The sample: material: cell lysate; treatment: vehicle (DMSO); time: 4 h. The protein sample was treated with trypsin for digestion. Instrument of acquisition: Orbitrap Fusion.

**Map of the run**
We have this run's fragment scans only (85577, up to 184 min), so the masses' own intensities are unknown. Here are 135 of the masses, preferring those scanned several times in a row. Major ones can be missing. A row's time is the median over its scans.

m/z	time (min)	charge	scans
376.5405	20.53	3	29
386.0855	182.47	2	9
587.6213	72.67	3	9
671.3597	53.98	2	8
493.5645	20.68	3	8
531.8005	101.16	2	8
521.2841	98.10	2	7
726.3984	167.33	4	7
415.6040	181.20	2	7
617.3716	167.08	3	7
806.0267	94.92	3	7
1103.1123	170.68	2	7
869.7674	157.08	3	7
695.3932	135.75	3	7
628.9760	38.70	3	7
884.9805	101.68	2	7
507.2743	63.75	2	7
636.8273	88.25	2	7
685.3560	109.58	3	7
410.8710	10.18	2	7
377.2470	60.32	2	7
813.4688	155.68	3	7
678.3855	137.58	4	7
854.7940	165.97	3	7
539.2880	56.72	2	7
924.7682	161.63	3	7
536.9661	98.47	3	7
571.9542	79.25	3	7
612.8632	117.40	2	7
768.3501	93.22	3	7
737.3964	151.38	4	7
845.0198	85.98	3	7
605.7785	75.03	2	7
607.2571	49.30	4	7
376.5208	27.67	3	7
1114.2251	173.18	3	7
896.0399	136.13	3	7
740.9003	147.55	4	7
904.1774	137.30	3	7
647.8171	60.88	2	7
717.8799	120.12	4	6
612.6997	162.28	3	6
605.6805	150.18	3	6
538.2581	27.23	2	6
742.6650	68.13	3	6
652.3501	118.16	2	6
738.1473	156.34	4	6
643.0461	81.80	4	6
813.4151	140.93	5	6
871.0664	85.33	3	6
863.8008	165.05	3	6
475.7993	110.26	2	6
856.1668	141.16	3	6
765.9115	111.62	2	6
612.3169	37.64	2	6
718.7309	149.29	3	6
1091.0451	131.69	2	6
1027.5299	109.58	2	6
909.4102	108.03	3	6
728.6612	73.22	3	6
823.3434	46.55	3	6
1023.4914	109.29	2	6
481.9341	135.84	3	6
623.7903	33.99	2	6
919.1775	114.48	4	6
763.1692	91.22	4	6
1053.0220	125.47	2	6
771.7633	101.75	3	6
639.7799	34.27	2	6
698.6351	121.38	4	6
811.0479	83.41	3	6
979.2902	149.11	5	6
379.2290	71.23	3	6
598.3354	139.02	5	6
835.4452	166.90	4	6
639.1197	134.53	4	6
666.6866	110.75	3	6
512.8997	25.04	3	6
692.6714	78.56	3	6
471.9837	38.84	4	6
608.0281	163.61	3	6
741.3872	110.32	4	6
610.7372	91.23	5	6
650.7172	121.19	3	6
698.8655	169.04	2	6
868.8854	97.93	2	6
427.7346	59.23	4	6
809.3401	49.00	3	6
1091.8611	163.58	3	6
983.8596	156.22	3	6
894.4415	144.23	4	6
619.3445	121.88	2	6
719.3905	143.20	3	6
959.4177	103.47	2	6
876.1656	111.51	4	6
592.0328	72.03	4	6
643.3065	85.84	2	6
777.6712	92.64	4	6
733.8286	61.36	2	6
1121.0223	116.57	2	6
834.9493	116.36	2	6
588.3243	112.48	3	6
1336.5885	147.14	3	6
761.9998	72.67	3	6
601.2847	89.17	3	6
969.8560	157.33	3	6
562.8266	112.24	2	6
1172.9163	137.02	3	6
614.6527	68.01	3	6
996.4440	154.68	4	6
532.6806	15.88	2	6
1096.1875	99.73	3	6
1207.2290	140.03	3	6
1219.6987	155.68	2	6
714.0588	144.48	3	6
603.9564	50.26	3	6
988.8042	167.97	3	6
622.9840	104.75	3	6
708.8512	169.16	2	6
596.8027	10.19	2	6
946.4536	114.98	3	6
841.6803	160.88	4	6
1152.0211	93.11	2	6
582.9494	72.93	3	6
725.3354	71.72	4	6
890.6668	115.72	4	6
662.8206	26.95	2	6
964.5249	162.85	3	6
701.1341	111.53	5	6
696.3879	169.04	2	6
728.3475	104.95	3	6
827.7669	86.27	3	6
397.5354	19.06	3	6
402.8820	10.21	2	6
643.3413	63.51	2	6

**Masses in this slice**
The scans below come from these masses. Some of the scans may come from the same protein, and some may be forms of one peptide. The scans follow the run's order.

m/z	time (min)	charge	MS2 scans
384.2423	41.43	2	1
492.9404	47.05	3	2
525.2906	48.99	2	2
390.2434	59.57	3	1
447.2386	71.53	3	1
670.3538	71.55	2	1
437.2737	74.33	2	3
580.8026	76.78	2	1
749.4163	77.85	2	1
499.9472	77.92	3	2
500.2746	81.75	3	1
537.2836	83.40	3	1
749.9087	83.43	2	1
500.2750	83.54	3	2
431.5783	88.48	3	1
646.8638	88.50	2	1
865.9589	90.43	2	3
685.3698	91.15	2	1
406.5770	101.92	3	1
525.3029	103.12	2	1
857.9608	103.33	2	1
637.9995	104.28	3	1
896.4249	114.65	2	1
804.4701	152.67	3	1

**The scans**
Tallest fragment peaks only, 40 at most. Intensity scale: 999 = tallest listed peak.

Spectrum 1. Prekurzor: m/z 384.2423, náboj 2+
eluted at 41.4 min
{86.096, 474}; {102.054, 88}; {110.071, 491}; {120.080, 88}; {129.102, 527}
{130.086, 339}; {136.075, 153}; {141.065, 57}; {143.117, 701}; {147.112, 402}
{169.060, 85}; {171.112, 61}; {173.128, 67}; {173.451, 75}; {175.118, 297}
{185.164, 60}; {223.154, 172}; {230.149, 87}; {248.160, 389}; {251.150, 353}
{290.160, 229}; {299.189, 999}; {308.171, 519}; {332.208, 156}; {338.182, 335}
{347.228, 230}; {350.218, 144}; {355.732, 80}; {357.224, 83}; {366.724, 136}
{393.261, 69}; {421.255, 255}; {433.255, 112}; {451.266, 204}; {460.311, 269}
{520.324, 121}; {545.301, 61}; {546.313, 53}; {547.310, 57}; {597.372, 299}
Peptide: GLHLVTK, probability 99%
Assigned peaks: Imm-L/I at 86.096; Imm-H at 110.071; y1-H2O+ at 129.102; y1-NH3+ at 130.086; a2+ at 143.117; y1+ at 147.112; b2+ at 171.112; internal LH-CO at 223.154; y2-H2O+ at 230.149; y2+ at 248.160; internal LH at 251.150; b3-H2O+ at 290.160; y5++ at 299.189; b3+ at 308.171; y3+ at 347.228; internal HLV at 350.218; y6++ at 355.732; a4+ at 393.261; b4+ at 421.255; internal HLVT at 451.266; y4+ at 460.311; b5+ at 520.324; y5+ at 597.372

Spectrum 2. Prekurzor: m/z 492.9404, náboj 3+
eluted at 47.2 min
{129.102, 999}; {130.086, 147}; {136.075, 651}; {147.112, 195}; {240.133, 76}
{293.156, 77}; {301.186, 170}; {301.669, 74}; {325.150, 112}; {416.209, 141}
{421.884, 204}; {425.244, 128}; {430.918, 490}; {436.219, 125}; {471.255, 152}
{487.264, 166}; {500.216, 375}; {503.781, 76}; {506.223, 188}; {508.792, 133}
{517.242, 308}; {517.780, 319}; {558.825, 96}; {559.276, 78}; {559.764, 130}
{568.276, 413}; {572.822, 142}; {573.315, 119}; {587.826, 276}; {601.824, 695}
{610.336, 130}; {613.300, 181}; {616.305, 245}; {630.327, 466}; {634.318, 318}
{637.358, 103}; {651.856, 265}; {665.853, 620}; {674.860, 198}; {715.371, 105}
Peptide: GEPRPRPPFPAQK, probability 90%
Assigned peaks: y1-H2O+ at 129.102; y1-NH3+ at 130.086; y1+ at 147.112; y11+++ at 430.918; p-NH3+++ at 487.264; b9++ at 517.780; b11++ at 601.824; y11-NH3++ at 637.358; b12++ at 665.853

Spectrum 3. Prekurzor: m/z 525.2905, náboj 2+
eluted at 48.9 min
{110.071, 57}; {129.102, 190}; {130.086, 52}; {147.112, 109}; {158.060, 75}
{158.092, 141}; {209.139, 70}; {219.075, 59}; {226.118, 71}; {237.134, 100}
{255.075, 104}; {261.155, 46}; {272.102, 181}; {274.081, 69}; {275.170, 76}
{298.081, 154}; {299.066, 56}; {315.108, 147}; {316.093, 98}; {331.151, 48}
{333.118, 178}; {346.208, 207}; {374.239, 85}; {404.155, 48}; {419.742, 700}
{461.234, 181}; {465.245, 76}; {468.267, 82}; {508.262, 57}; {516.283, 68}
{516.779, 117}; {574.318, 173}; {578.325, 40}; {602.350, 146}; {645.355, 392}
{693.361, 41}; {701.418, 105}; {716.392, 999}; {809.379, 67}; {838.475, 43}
Peptide: NPHVIDLNK, probability 99%
Assigned peaks: Imm-H at 110.071; y1-H2O+ at 129.102; y1-NH3+ at 130.086; y1+ at 147.112; y2+ at 261.155; b3-H2O+ at 331.151; y3+ at 374.239; y7++ at 419.742; internal HVID at 465.245; y8++ at 468.267; p-H2O++ at 516.283; p-NH3++ at 516.779; y5+ at 602.350; y6+ at 701.418; y7+ at 838.475

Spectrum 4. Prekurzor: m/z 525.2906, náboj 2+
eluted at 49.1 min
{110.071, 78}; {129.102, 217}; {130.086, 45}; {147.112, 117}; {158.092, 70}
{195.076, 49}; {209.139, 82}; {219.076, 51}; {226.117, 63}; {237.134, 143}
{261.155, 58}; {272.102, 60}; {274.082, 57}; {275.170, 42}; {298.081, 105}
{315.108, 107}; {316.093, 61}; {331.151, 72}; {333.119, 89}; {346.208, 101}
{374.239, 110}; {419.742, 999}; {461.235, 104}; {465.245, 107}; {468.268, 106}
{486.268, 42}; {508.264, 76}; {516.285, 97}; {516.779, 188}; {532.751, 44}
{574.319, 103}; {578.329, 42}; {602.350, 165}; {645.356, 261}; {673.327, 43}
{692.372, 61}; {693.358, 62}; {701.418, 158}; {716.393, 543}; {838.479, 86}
Same precursor as scan 3 and at about the same time. Shared peaks include that scan's y1+, y2+, y3+, y5+, y6+, y7+, y7++ and y8++.
Peptide: NPHVIDLNK, probability 99%
Assigned peaks: Imm-H at 110.071; y1-H2O+ at 129.102; y1-NH3+ at 130.086; y1+ at 147.112; b2-NH3+ at 195.076; internal HV-CO at 209.139; internal HV at 237.134; y2+ at 261.155; b3-H2O+ at 331.151; y3+ at 374.239; y7++ at 419.742; internal HVID at 465.245; y8++ at 468.268; p-H2O++ at 516.285; p-NH3++ at 516.779; y5+ at 602.350; y6+ at 701.418; y7+ at 838.479

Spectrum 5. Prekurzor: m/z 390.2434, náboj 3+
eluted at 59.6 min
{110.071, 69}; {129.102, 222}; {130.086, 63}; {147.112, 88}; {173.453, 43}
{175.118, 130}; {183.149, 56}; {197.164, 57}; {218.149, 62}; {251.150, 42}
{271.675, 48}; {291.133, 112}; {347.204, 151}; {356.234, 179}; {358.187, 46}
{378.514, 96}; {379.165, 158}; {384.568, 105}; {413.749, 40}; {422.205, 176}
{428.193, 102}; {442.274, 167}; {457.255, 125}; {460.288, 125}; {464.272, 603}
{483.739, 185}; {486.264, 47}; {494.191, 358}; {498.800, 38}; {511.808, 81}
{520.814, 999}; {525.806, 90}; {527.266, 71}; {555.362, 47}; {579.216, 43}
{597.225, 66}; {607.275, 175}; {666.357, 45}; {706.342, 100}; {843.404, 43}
Peptide: KLTDRIPLGR, probability 99%
Assigned peaks: y1+ at 175.118; y6++ at 356.234; p-NH3+++ at 384.568; y7++ at 413.749; y4+ at 442.274; b8-H2O++ at 460.288; y8++ at 464.272; internal LTDR at 486.264; y9-H2O++ at 511.808; y9++ at 520.814; y5+ at 555.362

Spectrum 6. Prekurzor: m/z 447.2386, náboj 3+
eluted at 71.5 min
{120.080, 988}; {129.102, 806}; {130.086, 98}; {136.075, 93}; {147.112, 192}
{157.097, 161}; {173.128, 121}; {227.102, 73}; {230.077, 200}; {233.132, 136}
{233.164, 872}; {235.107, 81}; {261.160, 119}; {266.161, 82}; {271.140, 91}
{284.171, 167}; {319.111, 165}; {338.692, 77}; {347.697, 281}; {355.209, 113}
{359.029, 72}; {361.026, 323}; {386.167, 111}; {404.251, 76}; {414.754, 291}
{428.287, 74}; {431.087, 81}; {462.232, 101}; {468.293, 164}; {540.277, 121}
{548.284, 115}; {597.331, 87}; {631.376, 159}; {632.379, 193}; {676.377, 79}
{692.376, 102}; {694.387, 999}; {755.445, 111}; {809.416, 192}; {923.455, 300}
Peptide: FIGVNDPELAHK, probability 99%
Assigned peaks: Imm-F at 120.080; y1-H2O+ at 129.102; y1-NH3+ at 130.086; y1+ at 147.112; internal GV at 157.097; internal PE at 227.102; internal ND at 230.077; a2+ at 233.164; b2+ at 261.160; y2-H2O+ at 266.161; internal GVN at 271.140; y2+ at 284.171; y6-H2O++ at 338.692; y6++ at 347.697; y3+ at 355.209; internal GVND at 386.167; y8++ at 462.232; y4+ at 468.293; y10++ at 540.277; internal PELAH at 548.284; y5+ at 597.331; y6-H2O+ at 676.377; y6+ at 694.387; y7+ at 809.416; y8+ at 923.455

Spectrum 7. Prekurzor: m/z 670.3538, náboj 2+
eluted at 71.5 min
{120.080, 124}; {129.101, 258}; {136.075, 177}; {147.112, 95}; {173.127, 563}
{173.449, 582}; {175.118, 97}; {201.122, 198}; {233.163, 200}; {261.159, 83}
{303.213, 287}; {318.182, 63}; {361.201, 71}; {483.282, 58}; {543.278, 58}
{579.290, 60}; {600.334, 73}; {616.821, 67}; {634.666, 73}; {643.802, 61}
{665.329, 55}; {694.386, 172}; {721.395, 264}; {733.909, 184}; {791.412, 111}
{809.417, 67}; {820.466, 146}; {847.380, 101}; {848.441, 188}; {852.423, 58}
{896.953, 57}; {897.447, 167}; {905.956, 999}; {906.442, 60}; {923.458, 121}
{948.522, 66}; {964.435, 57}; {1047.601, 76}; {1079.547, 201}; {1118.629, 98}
The same neutral mass as scan 6, at another charge and at about the same time. The peaks in common include that scan's b2+, y1+, y6+, y7+ and y8+.
Peptide: FIGVNDPELAHK, probability 99%
Assigned peaks: Imm-F at 120.080; y1-H2O+ at 129.101; y1+ at 147.112; a2+ at 233.163; b2+ at 261.159; b3+ at 318.182; y6+ at 694.386; y7-H2O+ at 791.412; y7+ at 809.417; y8-NH3+ at 906.442; y8+ at 923.458; y10+ at 1079.547
Looks chimeric with: TVDNDGYKAVQVGFVDKR, charge 3, m/z 671.01; its peaks: y1+ at 175.118; b2+ at 201.122; y2+ at 303.213; y6+ at 721.395; y7+ at 820.466; y8+ at 948.522; b9+ at 964.435; y9+ at 1047.601; y10+ at 1118.629

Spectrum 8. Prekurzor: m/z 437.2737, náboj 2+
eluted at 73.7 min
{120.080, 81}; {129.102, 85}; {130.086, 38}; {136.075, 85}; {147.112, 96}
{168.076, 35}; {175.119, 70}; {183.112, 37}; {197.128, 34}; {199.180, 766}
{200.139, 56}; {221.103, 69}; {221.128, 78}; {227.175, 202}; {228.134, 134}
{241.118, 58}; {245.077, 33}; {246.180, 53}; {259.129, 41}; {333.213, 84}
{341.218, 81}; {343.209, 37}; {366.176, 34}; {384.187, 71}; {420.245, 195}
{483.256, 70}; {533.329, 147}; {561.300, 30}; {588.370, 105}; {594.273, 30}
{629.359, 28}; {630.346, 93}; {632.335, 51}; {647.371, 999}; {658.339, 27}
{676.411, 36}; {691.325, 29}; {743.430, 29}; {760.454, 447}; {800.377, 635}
Peptide: ILNLSSVK, probability 99%
Assigned peaks: y1-H2O+ at 129.102; y1-NH3+ at 130.086; y1+ at 147.112; a2+ at 199.180; internal LN-CO at 200.139; b2+ at 227.175; internal LN at 228.134; y2+ at 246.180; y3+ at 333.213; b3+ at 341.218; y4+ at 420.245; y5+ at 533.329; y6-H2O+ at 629.359; y6-NH3+ at 630.346; y6+ at 647.371; y7-NH3+ at 743.430; y7+ at 760.454

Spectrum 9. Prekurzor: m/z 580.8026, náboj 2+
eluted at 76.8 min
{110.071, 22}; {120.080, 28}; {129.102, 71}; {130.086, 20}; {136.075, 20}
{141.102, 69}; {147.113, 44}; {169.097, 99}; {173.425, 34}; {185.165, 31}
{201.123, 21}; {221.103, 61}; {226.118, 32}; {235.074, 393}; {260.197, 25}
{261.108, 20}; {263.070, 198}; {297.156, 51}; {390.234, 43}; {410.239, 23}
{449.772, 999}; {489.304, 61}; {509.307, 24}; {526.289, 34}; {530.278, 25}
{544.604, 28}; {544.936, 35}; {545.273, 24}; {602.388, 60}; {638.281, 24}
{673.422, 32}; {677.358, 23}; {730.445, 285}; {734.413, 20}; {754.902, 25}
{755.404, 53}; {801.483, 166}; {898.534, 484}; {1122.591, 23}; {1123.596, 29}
Peptide: TC[+58.0055]PAGAIVGSVK, probability 90%
Assigned peaks: y1-H2O+ at 129.102; y1-NH3+ at 130.086; internal PA-CO at 141.102; y1+ at 147.113; internal PA at 169.097; internal PAG at 226.118; a2+ at 235.074; b2+ at 263.070; internal PAGA at 297.156; y4+ at 390.234; internal PAGAI at 410.239; y10++ at 449.772; y5+ at 489.304; internal PAGAIV at 509.307; y11++ at 530.278; y6+ at 602.388; y7+ at 673.422; y8+ at 730.445; y9+ at 801.483; y10+ at 898.534

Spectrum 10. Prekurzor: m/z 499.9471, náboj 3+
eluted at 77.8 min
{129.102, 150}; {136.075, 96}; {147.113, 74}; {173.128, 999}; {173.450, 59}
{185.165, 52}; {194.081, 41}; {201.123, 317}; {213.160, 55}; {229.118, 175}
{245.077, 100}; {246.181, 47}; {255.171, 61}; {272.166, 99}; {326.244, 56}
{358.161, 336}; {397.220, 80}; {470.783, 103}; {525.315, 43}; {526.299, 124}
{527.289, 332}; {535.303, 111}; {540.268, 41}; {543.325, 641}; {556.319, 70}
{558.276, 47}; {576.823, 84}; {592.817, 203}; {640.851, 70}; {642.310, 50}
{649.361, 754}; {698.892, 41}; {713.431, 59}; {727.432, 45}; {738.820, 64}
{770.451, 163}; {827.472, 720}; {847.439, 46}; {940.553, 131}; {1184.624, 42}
Peptide: TVIDEIGGGIPNGKK, probability 99%
Assigned peaks: y1-H2O+ at 129.102; y1+ at 147.113; a2+ at 173.128; internal VI-CO at 185.165; b2+ at 201.123; internal VI at 213.160; internal ID at 229.118; internal DE at 245.077; y5++ at 272.166; internal IDE at 358.161; internal PNGK at 397.220; y10++ at 470.783; y5-NH3+ at 526.299; y11++ at 535.303; b5-H2O+ at 540.268; y5+ at 543.325; b5+ at 558.276; y12++ at 592.817; y13-NH3++ at 640.851; y13++ at 649.361; y14++ at 698.892; y7+ at 713.431; y8+ at 770.451; y9+ at 827.472; y10+ at 940.553; y12+ at 1184.624

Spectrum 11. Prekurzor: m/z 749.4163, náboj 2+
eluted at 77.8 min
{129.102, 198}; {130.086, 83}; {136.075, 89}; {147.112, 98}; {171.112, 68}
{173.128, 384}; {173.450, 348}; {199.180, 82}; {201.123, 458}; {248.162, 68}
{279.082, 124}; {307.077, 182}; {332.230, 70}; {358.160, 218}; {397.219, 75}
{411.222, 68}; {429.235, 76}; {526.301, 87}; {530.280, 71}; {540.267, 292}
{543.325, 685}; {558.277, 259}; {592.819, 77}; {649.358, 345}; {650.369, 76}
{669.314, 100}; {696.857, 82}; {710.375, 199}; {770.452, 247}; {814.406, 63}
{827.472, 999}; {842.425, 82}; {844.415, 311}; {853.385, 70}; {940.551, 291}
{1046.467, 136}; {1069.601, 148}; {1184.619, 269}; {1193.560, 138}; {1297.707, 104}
Same neutral mass as scan 10, at another charge and at about the same time. The peaks in common include scan 10's y1+, y5+, y8+, y9+, y10+, y12+, y12++ and y13++.
Peptide: TVIDEIGGGIPNGKK, probability 99%
Assigned peaks: y1-H2O+ at 129.102; y1-NH3+ at 130.086; y1+ at 147.112; internal IG at 171.112; a2+ at 173.128; b2+ at 201.123; y3+ at 332.230; internal IDE at 358.160; internal PNGK at 397.219; b4-H2O+ at 411.222; b4+ at 429.235; y5-NH3+ at 526.301; a5+ at 530.280; b5-H2O+ at 540.267; y5+ at 543.325; b5+ at 558.277; y12++ at 592.819; y13++ at 649.358; b7-H2O+ at 710.375; y8+ at 770.452; y9+ at 827.472; b9+ at 842.425; y10+ at 940.551; y11+ at 1069.601; y12+ at 1184.619; y13+ at 1297.707

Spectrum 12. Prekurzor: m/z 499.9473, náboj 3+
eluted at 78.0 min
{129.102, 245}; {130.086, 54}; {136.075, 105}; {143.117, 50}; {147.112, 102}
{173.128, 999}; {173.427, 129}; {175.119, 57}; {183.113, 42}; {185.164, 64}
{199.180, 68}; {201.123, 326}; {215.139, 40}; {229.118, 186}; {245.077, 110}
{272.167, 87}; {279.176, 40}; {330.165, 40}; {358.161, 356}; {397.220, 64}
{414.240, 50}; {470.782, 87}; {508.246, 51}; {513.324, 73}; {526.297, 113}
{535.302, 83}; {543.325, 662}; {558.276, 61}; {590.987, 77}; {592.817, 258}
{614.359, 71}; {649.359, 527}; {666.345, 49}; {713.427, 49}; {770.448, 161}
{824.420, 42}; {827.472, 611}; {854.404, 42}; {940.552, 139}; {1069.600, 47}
The same precursor as scan 10 and at about the same time. Recurring here: that scan's y7+, y8+, y9+, y10+, y10++, y11++, y12++ and y13++.
Peptide: TVIDEIGGGIPNGKK, probability 99%
Assigned peaks: y1-H2O+ at 129.102; y1-NH3+ at 130.086; y1+ at 147.112; a2+ at 173.128; b2-H2O+ at 183.113; b2+ at 201.123; internal ID at 229.118; internal DE at 245.077; y5++ at 272.167; internal IDE at 358.161; internal PNGK at 397.220; y9++ at 414.240; y10++ at 470.782; y5-NH3+ at 526.297; y11++ at 535.302; y5+ at 543.325; b5+ at 558.276; y12++ at 592.817; y13++ at 649.359; y7+ at 713.427; y8+ at 770.448; b9-H2O+ at 824.420; y9+ at 827.472; y10+ at 940.552; y11+ at 1069.600

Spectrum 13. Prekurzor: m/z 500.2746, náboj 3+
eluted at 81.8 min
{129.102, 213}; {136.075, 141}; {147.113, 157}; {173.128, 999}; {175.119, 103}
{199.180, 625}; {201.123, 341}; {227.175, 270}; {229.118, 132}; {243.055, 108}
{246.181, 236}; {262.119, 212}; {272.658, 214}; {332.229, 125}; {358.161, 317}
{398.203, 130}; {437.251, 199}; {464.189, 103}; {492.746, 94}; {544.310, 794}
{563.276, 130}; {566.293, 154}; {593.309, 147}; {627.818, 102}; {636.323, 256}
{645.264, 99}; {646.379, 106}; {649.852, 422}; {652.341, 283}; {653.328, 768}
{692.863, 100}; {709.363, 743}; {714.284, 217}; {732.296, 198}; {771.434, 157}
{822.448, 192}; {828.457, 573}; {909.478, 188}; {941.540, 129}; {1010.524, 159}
Relative to scan 12, this peptide measures about 0.98 Da heavier. The peaks in common include scan 12's b2+ and y1+. Shifted by that mass, divided by the ion's charge: scan 12's y5+ to 544.310, y5++ to 272.658, y8+ to 771.434, y9+ to 828.457, y10+ to 941.540.
Peptide: TVIDEIGGGIPN(deam)GKK, probability 98%
Assigned peaks: y1-H2O+ at 129.102; y1+ at 147.113; a2+ at 173.128; b2+ at 201.123; y5++ at 272.658; y3+ at 332.229; internal IDE at 358.161; internal PN(deam)GK at 398.203; y5+ at 544.310; y12++ at 593.309; y13++ at 649.852; y8+ at 771.434; y9+ at 828.457; y10+ at 941.540

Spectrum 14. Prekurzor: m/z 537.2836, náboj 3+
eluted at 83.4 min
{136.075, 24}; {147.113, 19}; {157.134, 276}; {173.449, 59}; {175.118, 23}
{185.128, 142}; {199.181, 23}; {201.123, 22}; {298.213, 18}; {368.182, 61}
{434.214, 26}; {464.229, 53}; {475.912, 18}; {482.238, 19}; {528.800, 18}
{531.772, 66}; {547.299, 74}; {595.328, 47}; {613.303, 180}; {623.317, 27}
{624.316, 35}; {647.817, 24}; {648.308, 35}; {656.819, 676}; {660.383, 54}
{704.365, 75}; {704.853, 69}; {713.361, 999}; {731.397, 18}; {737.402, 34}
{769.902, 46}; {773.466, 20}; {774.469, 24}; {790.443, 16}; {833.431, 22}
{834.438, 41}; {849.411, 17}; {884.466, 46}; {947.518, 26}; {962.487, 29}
Peptide: ALLSYVIDRDKC[+58.0055]R, probability 90%
Assigned peaks: Imm-Y at 136.075; a2+ at 157.134; y1+ at 175.118; b2+ at 185.128; internal LS at 201.123; b3+ at 298.213; y5++ at 368.182; y3+ at 464.229; y11+++ at 475.912; y7++ at 482.238; y8++ at 531.772; y9++ at 613.303; y10-H2O++ at 647.817; y10-NH3++ at 648.308; y10++ at 656.819; y11-NH3++ at 704.853; y11++ at 713.361; y12++ at 769.902
Looks chimeric with: RYNLLLESLKNDK, charge 3, m/z 535.97; its peaks: y1+ at 147.113; b3+ at 434.214; b4+ at 547.299; b5+ at 660.383; b6+ at 773.466; y7+ at 833.431

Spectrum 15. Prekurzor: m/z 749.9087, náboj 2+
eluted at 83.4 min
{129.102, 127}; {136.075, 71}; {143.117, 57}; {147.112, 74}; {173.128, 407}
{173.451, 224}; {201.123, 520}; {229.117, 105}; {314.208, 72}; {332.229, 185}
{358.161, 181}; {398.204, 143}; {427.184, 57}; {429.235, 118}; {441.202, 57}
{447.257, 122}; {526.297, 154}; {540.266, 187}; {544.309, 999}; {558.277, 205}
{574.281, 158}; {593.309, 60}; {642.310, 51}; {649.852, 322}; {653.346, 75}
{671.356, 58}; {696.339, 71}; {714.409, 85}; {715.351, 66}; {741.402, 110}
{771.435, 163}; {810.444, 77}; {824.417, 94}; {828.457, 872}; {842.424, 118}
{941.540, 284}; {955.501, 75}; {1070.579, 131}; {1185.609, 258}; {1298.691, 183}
The same neutral mass as scan 13, in a different charge state, but 2 min later. Recurring here: scan 13's y1+, y3+, y5+, y8+, y9+, y10+, y12++ and y13++.
Peptide: TVIDEIGGGIPN(deam)GKK, probability 99%
Assigned peaks: y1-H2O+ at 129.102; y1+ at 147.112; a2+ at 173.128; b2+ at 201.123; internal ID at 229.117; b3+ at 314.208; y3+ at 332.229; internal IDE at 358.161; internal PN(deam)GK at 398.204; b4+ at 429.235; y4+ at 447.257; b5-H2O+ at 540.266; y5+ at 544.309; b5+ at 558.277; y12++ at 593.309; y13++ at 649.852; b6-H2O+ at 653.346; b6+ at 671.356; y7+ at 714.409; p-NH3++ at 741.402; y8+ at 771.435; b9-H2O+ at 824.417; y9+ at 828.457; b9+ at 842.424; y10+ at 941.540; b10+ at 955.501; y11+ at 1070.579; y12+ at 1185.609; y13+ at 1298.691

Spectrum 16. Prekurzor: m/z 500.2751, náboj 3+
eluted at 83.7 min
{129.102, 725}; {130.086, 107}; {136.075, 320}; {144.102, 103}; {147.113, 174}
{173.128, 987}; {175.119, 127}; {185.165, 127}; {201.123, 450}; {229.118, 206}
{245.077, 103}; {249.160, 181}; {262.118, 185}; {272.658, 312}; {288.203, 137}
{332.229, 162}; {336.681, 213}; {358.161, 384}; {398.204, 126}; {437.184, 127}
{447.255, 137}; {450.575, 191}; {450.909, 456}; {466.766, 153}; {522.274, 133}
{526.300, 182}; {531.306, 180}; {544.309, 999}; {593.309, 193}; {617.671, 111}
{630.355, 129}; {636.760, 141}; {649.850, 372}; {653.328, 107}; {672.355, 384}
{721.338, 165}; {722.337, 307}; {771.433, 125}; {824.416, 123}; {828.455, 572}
Same neutral mass as scan 15, in a different charge state and at about the same time. Shared peaks include scan 15's y1+, y3+, y4+, y5+, y8+, y9+, y12++ and y13++.
Peptide: TVIDEIGGGIPN(deam)GKK, probability 99%
Assigned peaks: y1-H2O+ at 129.102; y1-NH3+ at 130.086; y1+ at 147.113; a2+ at 173.128; b2+ at 201.123; internal ID at 229.118; internal DE at 245.077; y5++ at 272.658; y3+ at 332.229; internal IDE at 358.161; internal PN(deam)GK at 398.204; y4+ at 447.255; y5+ at 544.309; y12++ at 593.309; y13++ at 649.850; y8+ at 771.433; b9-H2O+ at 824.416; y9+ at 828.455

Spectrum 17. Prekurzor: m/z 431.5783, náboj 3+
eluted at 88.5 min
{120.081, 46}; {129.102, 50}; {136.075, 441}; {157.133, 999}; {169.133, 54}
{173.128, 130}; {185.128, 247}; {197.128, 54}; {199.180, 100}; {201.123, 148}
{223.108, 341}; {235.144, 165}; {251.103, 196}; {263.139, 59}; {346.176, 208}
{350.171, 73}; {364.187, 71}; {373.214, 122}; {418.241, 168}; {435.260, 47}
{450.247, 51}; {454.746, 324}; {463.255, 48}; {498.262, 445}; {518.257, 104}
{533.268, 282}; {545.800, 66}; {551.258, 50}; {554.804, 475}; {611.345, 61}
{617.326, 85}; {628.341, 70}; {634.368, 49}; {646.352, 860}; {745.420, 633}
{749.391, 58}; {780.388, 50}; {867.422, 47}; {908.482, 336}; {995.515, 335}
Against scan 14, this peptide measures about 317.12 Da lighter. Recurring here: scan 14's b2+. Moved by the same mass, divided by the ion's charge: scan 14's y8++ to 373.214 (y6++ here), y9++ to 454.746 (y7++ here), y10++ to 498.262 (y8++ here), y11++ to 554.804 (y9++ here), y12++ to 611.345 (y10++ here).
Peptide: ALLSYVIDRDK, probability 99%
Assigned peaks: y1-H2O+ at 129.102; Imm-Y at 136.075; a2+ at 157.133; internal LS-CO at 173.128; b2+ at 185.128; internal LS at 201.123; internal SY-CO at 223.108; internal YV-CO at 235.144; internal SY at 251.103; internal YV at 263.139; internal LSY-H2O at 346.176; internal SYV at 350.171; internal LSY at 364.187; y6++ at 373.214; y3+ at 418.241; y7++ at 454.746; internal LSYV at 463.255; y8++ at 498.262; y4+ at 533.268; y9-H2O++ at 545.800; y9++ at 554.804; y10++ at 611.345; y5-H2O+ at 628.341; y5+ at 646.352; y6+ at 745.420; y7+ at 908.482; y8+ at 995.515

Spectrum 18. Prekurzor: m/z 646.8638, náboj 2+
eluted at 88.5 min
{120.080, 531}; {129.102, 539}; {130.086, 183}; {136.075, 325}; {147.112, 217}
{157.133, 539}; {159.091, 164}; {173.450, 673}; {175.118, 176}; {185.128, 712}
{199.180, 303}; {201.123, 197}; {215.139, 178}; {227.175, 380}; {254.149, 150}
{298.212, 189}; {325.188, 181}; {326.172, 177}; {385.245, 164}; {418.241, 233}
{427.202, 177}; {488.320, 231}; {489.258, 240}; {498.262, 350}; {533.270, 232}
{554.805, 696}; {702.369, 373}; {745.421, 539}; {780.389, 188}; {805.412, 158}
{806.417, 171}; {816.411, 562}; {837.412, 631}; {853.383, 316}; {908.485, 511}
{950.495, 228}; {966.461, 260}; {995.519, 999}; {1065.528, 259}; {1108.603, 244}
Same neutral mass as scan 17, in a different charge state and at about the same time. Recurring here: scan 17's b2+, y3+, y4+, y6+, y7+, y8+, y8++ and y9++.
Peptide: ALLSYVIDRDK, probability 99%
Assigned peaks: y1-H2O+ at 129.102; y1-NH3+ at 130.086; Imm-Y at 136.075; y1+ at 147.112; a2+ at 157.133; b2+ at 185.128; internal LL-CO at 199.180; internal LS at 201.123; internal LL at 227.175; b3+ at 298.212; b4+ at 385.245; y3+ at 418.241; y8-H2O++ at 489.258; y8++ at 498.262; y4+ at 533.270; y9++ at 554.805; y6+ at 745.421; y7+ at 908.485; y8+ at 995.519; y9+ at 1108.603

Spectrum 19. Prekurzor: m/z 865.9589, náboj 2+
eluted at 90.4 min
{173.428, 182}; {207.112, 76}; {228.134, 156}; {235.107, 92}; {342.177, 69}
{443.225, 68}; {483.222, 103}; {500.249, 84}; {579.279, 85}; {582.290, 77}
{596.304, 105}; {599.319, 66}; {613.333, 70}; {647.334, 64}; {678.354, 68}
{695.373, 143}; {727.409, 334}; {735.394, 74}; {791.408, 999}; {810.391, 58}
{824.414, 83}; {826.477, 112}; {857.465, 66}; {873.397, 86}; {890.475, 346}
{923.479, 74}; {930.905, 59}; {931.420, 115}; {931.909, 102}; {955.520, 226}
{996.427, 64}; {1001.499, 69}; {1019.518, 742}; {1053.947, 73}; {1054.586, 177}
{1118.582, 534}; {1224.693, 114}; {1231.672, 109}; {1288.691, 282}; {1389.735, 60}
Peptide: INNTGLVEVPM(ox)GTTLR, probability 98%
Assigned peaks: b2+ at 228.134; b3+ at 342.177; b4+ at 443.225; b5-NH3+ at 483.222; b5+ at 500.249; b6-NH3+ at 596.304; b6+ at 613.333; y13++ at 695.373; y7-CH4SO+ at 727.409; y7+ at 791.408; b8-NH3+ at 824.414; y8-CH4SO+ at 826.477; y8+ at 890.475; b9-NH3+ at 923.479; y9-CH4SO+ at 955.520; y9-H2O+ at 1001.499; y9+ at 1019.518; y10-CH4SO+ at 1054.586; y10+ at 1118.582; y12-CH4SO+ at 1224.693; y11+ at 1231.672; y12+ at 1288.691; y13+ at 1389.735

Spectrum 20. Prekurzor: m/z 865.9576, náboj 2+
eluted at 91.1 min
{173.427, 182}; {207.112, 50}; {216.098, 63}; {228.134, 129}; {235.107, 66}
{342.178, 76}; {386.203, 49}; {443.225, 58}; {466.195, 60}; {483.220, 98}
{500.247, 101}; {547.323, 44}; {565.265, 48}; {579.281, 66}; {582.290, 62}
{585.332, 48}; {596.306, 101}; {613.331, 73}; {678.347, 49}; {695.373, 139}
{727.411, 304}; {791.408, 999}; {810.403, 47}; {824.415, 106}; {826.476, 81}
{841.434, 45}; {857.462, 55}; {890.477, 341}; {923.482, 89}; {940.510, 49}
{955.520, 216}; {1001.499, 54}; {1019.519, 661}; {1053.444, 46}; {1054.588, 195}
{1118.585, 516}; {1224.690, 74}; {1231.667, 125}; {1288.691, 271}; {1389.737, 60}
The same precursor as scan 19. Recurring here: scan 19's y7+, y8+, y9+, y10+, y11+, y12+, y13+ and y13++.
Peptide: INNTGLVEVPM(ox)GTTLR, probability 99%
Assigned peaks: internal NT at 216.098; b2+ at 228.134; b3+ at 342.178; internal NTGL at 386.203; b4+ at 443.225; b5-NH3+ at 483.220; b5+ at 500.247; y5+ at 547.323; a6+ at 585.332; b6-NH3+ at 596.306; b6+ at 613.331; y13++ at 695.373; y7-CH4SO+ at 727.411; y7+ at 791.408; b8-NH3+ at 824.415; y8-CH4SO+ at 826.476; b8+ at 841.434; y8+ at 890.477; b9-NH3+ at 923.482; b9+ at 940.510; y9-CH4SO+ at 955.520; y9-H2O+ at 1001.499; y9+ at 1019.519; y10-CH4SO+ at 1054.588; y10+ at 1118.585; y12-CH4SO+ at 1224.690; y11+ at 1231.667; y12+ at 1288.691; y13+ at 1389.737

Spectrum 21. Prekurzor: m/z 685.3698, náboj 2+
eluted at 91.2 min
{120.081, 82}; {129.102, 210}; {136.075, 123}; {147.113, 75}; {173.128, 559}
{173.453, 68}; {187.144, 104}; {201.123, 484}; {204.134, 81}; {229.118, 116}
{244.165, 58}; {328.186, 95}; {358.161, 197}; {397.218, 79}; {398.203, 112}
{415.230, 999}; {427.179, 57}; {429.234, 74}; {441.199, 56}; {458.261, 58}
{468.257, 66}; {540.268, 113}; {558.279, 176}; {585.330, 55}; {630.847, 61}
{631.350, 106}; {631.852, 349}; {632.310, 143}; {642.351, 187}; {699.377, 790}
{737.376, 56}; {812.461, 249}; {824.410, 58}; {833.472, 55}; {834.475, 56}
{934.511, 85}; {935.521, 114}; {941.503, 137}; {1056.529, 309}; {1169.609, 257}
Compared with scan 11, the neutral mass is about 128.09 Da lighter. The peaks in common include scan 11's b2+, b4+, b5+ and y1+. Shifted by that mass: scan 11's y3+ to 204.134 (y2+ here), y5+ to 415.230 (y4+ here), y8+ to 642.351 (y7+ here), y9+ to 699.377 (y8+ here), y10+ to 812.461 (y9+ here).
Peptide: TVIDEIGGGIPNGK, probability 99%
Assigned peaks: y1-H2O+ at 129.102; y1+ at 147.113; a2+ at 173.128; b2+ at 201.123; y2+ at 204.134; internal ID at 229.118; internal VID at 328.186; internal IDE at 358.161; y4-H2O+ at 397.218; y4-NH3+ at 398.203; y4+ at 415.230; b4+ at 429.234; b5-H2O+ at 540.268; b5+ at 558.279; y6+ at 585.330; y7+ at 642.351; y8+ at 699.377; y9+ at 812.461; b9-H2O+ at 824.410; y10+ at 941.503; y11+ at 1056.529; y12+ at 1169.609

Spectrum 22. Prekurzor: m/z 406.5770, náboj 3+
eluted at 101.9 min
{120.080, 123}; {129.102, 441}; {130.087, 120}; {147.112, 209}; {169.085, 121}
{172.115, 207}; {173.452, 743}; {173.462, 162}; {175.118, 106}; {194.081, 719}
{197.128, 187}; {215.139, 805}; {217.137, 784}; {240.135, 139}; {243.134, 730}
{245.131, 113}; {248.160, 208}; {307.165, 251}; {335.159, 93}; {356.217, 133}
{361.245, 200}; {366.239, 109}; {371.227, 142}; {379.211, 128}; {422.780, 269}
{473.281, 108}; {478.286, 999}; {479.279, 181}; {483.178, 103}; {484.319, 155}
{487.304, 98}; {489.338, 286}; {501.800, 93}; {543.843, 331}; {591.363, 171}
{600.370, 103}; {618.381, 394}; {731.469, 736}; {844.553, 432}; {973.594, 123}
Peptide: MLEILEKITK, probability 99%
Assigned peaks: y1-H2O+ at 129.102; y1-NH3+ at 130.087; y1+ at 147.112; internal IT-H2O at 197.128; internal IT at 215.139; a2+ at 217.137; internal LE at 243.134; b2+ at 245.131; y2+ at 248.160; internal LEI at 356.217; y3+ at 361.245; y6++ at 366.239; internal LEK at 371.227; y7++ at 422.780; y8++ at 487.304; y4+ at 489.338; y9++ at 543.843; y5-H2O+ at 600.370; y5+ at 618.381; y6+ at 731.469; y7+ at 844.553; y8+ at 973.594

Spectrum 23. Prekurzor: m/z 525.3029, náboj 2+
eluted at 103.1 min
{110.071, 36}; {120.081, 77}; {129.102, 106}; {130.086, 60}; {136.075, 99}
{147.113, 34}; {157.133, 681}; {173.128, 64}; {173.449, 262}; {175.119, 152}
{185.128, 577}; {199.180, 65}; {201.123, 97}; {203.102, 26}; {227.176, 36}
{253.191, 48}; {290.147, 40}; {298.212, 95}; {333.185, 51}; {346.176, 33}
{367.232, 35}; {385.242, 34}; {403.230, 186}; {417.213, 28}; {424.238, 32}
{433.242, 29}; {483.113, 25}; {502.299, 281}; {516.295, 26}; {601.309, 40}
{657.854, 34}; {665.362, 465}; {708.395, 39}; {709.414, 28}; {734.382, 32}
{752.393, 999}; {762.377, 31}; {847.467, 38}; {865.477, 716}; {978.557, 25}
Against scan 18, the neutral mass is about 243.12 Da lighter. Recurring here: scan 18's b2+, b3+ and b4+. Shifted by that mass: that scan's y3+ to 175.119 (y1+ here), y4+ to 290.147 (y2+ here), y6+ to 502.299 (y4+ here), y7+ to 665.362 (y5+ here), y8+ to 752.393 (y6+ here).
Peptide: ALLSYVIDR, probability 99%
Assigned peaks: Imm-Y at 136.075; a2+ at 157.133; internal LS-CO at 173.128; y1+ at 175.119; b2+ at 185.128; internal LL-CO at 199.180; internal LS at 201.123; internal LL at 227.176; y2+ at 290.147; b3+ at 298.212; y5++ at 333.185; b4-H2O+ at 367.232; b4+ at 385.242; y3+ at 403.230; y7-H2O++ at 424.238; y7++ at 433.242; y4+ at 502.299; p-H2O++ at 516.295; y5+ at 665.362; y6-H2O+ at 734.382; y6+ at 752.393; y7-H2O+ at 847.467; y7+ at 865.477; y8+ at 978.557

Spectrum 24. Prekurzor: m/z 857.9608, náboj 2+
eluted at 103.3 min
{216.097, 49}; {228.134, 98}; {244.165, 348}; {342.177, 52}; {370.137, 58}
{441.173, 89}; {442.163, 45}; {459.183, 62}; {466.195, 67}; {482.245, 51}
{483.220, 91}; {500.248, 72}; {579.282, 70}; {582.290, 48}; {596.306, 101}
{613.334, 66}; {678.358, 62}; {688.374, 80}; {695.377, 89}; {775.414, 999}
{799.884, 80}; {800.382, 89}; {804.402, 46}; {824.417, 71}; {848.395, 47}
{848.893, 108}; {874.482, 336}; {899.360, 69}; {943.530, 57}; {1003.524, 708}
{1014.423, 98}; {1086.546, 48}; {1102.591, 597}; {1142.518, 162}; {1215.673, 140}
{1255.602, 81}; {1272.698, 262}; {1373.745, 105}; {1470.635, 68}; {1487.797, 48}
Relative to scan 20, the neutral mass is about 15.99 Da lighter. The peaks in common include that scan's b2+, b3+, b5+ and b6+. Moved by the same mass: that scan's y7+ to 775.414, y8+ to 874.482, y9+ to 1003.524, y10+ to 1102.591, y11+ to 1215.673.
Peptide: INNTGLVEVPMGTTLR, probability 99%
Assigned peaks: internal NT at 216.097; b2+ at 228.134; b3+ at 342.177; b5-NH3+ at 483.220; b5+ at 500.248; b6-NH3+ at 596.306; b6+ at 613.334; y6+ at 678.358; b7-NH3+ at 695.377; y7+ at 775.414; b8-NH3+ at 824.417; y8+ at 874.482; y9+ at 1003.524; y10+ at 1102.591; y11+ at 1215.673; y12+ at 1272.698; y13+ at 1373.745; y14+ at 1487.797

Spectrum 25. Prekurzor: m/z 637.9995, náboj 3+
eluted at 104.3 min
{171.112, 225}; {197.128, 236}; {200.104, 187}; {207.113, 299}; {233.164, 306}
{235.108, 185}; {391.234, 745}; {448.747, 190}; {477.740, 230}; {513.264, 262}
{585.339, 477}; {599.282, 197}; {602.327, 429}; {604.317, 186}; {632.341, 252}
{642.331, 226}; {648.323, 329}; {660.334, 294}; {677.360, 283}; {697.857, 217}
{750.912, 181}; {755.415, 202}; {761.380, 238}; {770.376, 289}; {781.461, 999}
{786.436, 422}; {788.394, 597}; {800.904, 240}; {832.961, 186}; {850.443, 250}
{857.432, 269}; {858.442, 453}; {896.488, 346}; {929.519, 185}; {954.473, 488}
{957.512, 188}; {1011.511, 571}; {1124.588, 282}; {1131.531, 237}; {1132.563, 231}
Peptide: TPINSFQLDDPVFYKK, probability 98%
Assigned peaks: a2+ at 171.112; internal PV at 197.128; internal SF-CO at 207.113; internal SF at 235.108; y6++ at 391.234; y7++ at 448.747; b5+ at 513.264; y4+ at 585.339; y15+++ at 604.317; a6+ at 632.341; b6+ at 660.334; b7-H2O+ at 770.376; y6+ at 781.461; b7+ at 788.394; y13++ at 800.904; y7+ at 896.488; y8+ at 1011.511; y9+ at 1124.588; b10+ at 1131.531

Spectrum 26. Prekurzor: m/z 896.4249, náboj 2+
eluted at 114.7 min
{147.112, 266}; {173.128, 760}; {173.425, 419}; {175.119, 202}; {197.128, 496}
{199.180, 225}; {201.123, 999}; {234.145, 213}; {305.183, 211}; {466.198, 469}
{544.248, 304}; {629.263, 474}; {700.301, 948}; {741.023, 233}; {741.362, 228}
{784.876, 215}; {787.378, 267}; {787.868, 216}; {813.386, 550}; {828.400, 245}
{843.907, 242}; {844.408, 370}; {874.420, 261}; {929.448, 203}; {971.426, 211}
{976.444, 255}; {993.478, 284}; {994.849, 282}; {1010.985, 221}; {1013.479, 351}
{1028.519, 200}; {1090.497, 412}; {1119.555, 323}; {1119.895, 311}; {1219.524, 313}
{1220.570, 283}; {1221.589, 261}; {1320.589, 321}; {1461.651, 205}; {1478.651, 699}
Peptide: SLIGTTENYIAYC[+58.0055]ASK, probability 90%
Assigned peaks: y1+ at 147.112; a2+ at 173.128; b2+ at 201.123; y2+ at 234.145; y3+ at 305.183; y4+ at 466.198; y5+ at 629.263; y6+ at 700.301; y14-H2O++ at 787.378; y14-NH3++ at 787.868; y7+ at 813.386; y15-H2O++ at 843.907; y15-NH3++ at 844.408; y8+ at 976.444; y9+ at 1090.497; y10+ at 1219.524; y11+ at 1320.589; y13+ at 1478.651

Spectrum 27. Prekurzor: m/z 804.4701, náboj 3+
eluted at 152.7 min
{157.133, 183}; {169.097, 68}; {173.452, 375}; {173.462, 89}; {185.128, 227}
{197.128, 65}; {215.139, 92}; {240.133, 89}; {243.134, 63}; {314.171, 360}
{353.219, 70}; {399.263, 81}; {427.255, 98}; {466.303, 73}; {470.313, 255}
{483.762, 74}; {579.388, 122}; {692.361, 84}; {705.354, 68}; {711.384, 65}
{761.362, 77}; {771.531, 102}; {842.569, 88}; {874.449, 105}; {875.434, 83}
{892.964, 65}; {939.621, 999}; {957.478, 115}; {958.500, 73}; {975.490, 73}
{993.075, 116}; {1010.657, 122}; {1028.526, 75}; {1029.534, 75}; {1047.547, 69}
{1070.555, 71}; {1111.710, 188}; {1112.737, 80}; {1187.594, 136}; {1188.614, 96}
Peptide: LAEIYDKPWALTAPAAILLLTK, probability 90%
Assigned peaks: a2+ at 157.133; internal AP at 169.097; b2+ at 185.128; internal LT-H2O at 197.128; internal LT at 215.139; internal APA at 240.133; internal EI at 243.134; b3+ at 314.171; internal PAAI at 353.219; b4+ at 427.255; internal PAAIL at 466.303; y9++ at 470.313; internal PAAILL at 579.388; b12-H2O++ at 692.361; y7+ at 771.531; y8+ at 842.569; y9+ at 939.621; y18++ at 993.075; y10+ at 1010.657; y11+ at 1111.710; b10+ at 1187.594

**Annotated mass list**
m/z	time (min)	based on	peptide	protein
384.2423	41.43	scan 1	GLHLVTK	Gluconate 5-dehydrogenase (A0AA41FE66)
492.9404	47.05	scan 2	GEPRPRPPFPAQK	NADP-reducing hydrogenase subunit HndC (A0ABV2G0L9)
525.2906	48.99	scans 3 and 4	NPHVIDLNK	NADP-reducing hydrogenase subunit HndC (A0ABV2G0L9)
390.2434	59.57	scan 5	KLTDRIPLGR	Gluconate 5-dehydrogenase (A0AA41FE66)
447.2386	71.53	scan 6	FIGVNDPELAHK	Nitroreductase family protein (C0CUH3)
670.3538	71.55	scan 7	FIGVNDPELAHK	Nitroreductase family protein (C0CUH3)
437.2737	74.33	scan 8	ILNLSSVK	Gluconate 5-dehydrogenase (A0AA41FE66)
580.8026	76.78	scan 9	TC[+58.0055]PAGAIVGSVK	NADP-reducing hydrogenase subunit HndC (A0ABV2G0L9)
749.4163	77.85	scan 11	TVIDEIGGGIPNGKK	NADP-reducing hydrogenase subunit HndC (A0ABV2G0L9)
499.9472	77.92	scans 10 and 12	TVIDEIGGGIPNGKK	NADP-reducing hydrogenase subunit HndC (A0ABV2G0L9)
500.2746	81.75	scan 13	TVIDEIGGGIPN(deam)GKK	NADP-reducing hydrogenase subunit HndC (A0ABV2G0L9)
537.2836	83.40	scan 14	ALLSYVIDRDKC[+58.0055]R	NADP-reducing hydrogenase subunit HndC (A0ABV2G0L9)
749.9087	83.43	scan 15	TVIDEIGGGIPN(deam)GKK	NADP-reducing hydrogenase subunit HndC (A0ABV2G0L9)
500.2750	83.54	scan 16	TVIDEIGGGIPN(deam)GKK	NADP-reducing hydrogenase subunit HndC (A0ABV2G0L9)
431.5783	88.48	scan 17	ALLSYVIDRDK	NADP-reducing hydrogenase subunit HndC (A0ABV2G0L9)
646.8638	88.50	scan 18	ALLSYVIDRDK	NADP-reducing hydrogenase subunit HndC (A0ABV2G0L9)
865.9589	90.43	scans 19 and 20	INNTGLVEVPM(ox)GTTLR	NADP-reducing hydrogenase subunit HndC (A0ABV2G0L9)
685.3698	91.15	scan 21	TVIDEIGGGIPNGK	NADP-reducing hydrogenase subunit HndC (A0ABV2G0L9)
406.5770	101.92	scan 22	MLEILEKITK	NADP-reducing hydrogenase subunit HndC (A0ABV2G0L9)
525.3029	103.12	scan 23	ALLSYVIDR	NADP-reducing hydrogenase subunit HndC (A0ABV2G0L9)
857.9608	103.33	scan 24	INNTGLVEVPMGTTLR	NADP-reducing hydrogenase subunit HndC (A0ABV2G0L9)
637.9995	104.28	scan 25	TPINSFQLDDPVFYKK	a variant or close relative of Gluconate 5-dehydrogenase (A0AA41FE66)
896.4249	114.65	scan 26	SLIGTTENYIAYC[+58.0055]ASK	Gluconate 5-dehydrogenase (A0AA41FE66)
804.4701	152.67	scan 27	LAEIYDKPWALTAPAAILLLTK	Nitroreductase family protein (C0CUH3)

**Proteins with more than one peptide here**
- Scans 1, 5, 8, 25 and 26: 5 peptides of Gluconate 5-dehydrogenase (ABID13_002771, A0AA41FE66, Enterocloster citroniae) or of its close relatives.
- Scans 2, 3, 4, 9, 10, 11, 12, 13, 14, 15, 16, 17, 18, 19, 20, 21, 22, 23 and 24: 10 peptides of NADP-reducing hydrogenase subunit HndC (ABID13_003479, A0ABV2G0L9, Enterocloster citroniae). These scans cover residues 298-310, 359-389, 467-476, 537-549 and 557-577 of its 596 residues.
- Scans 6, 7 and 27: 2 peptides of Nitroreductase family protein (CLOSTASPAR_00663, C0CUH3, [Clostridium] asparagiforme). These scans cover residues 48-81 of its 175 residues.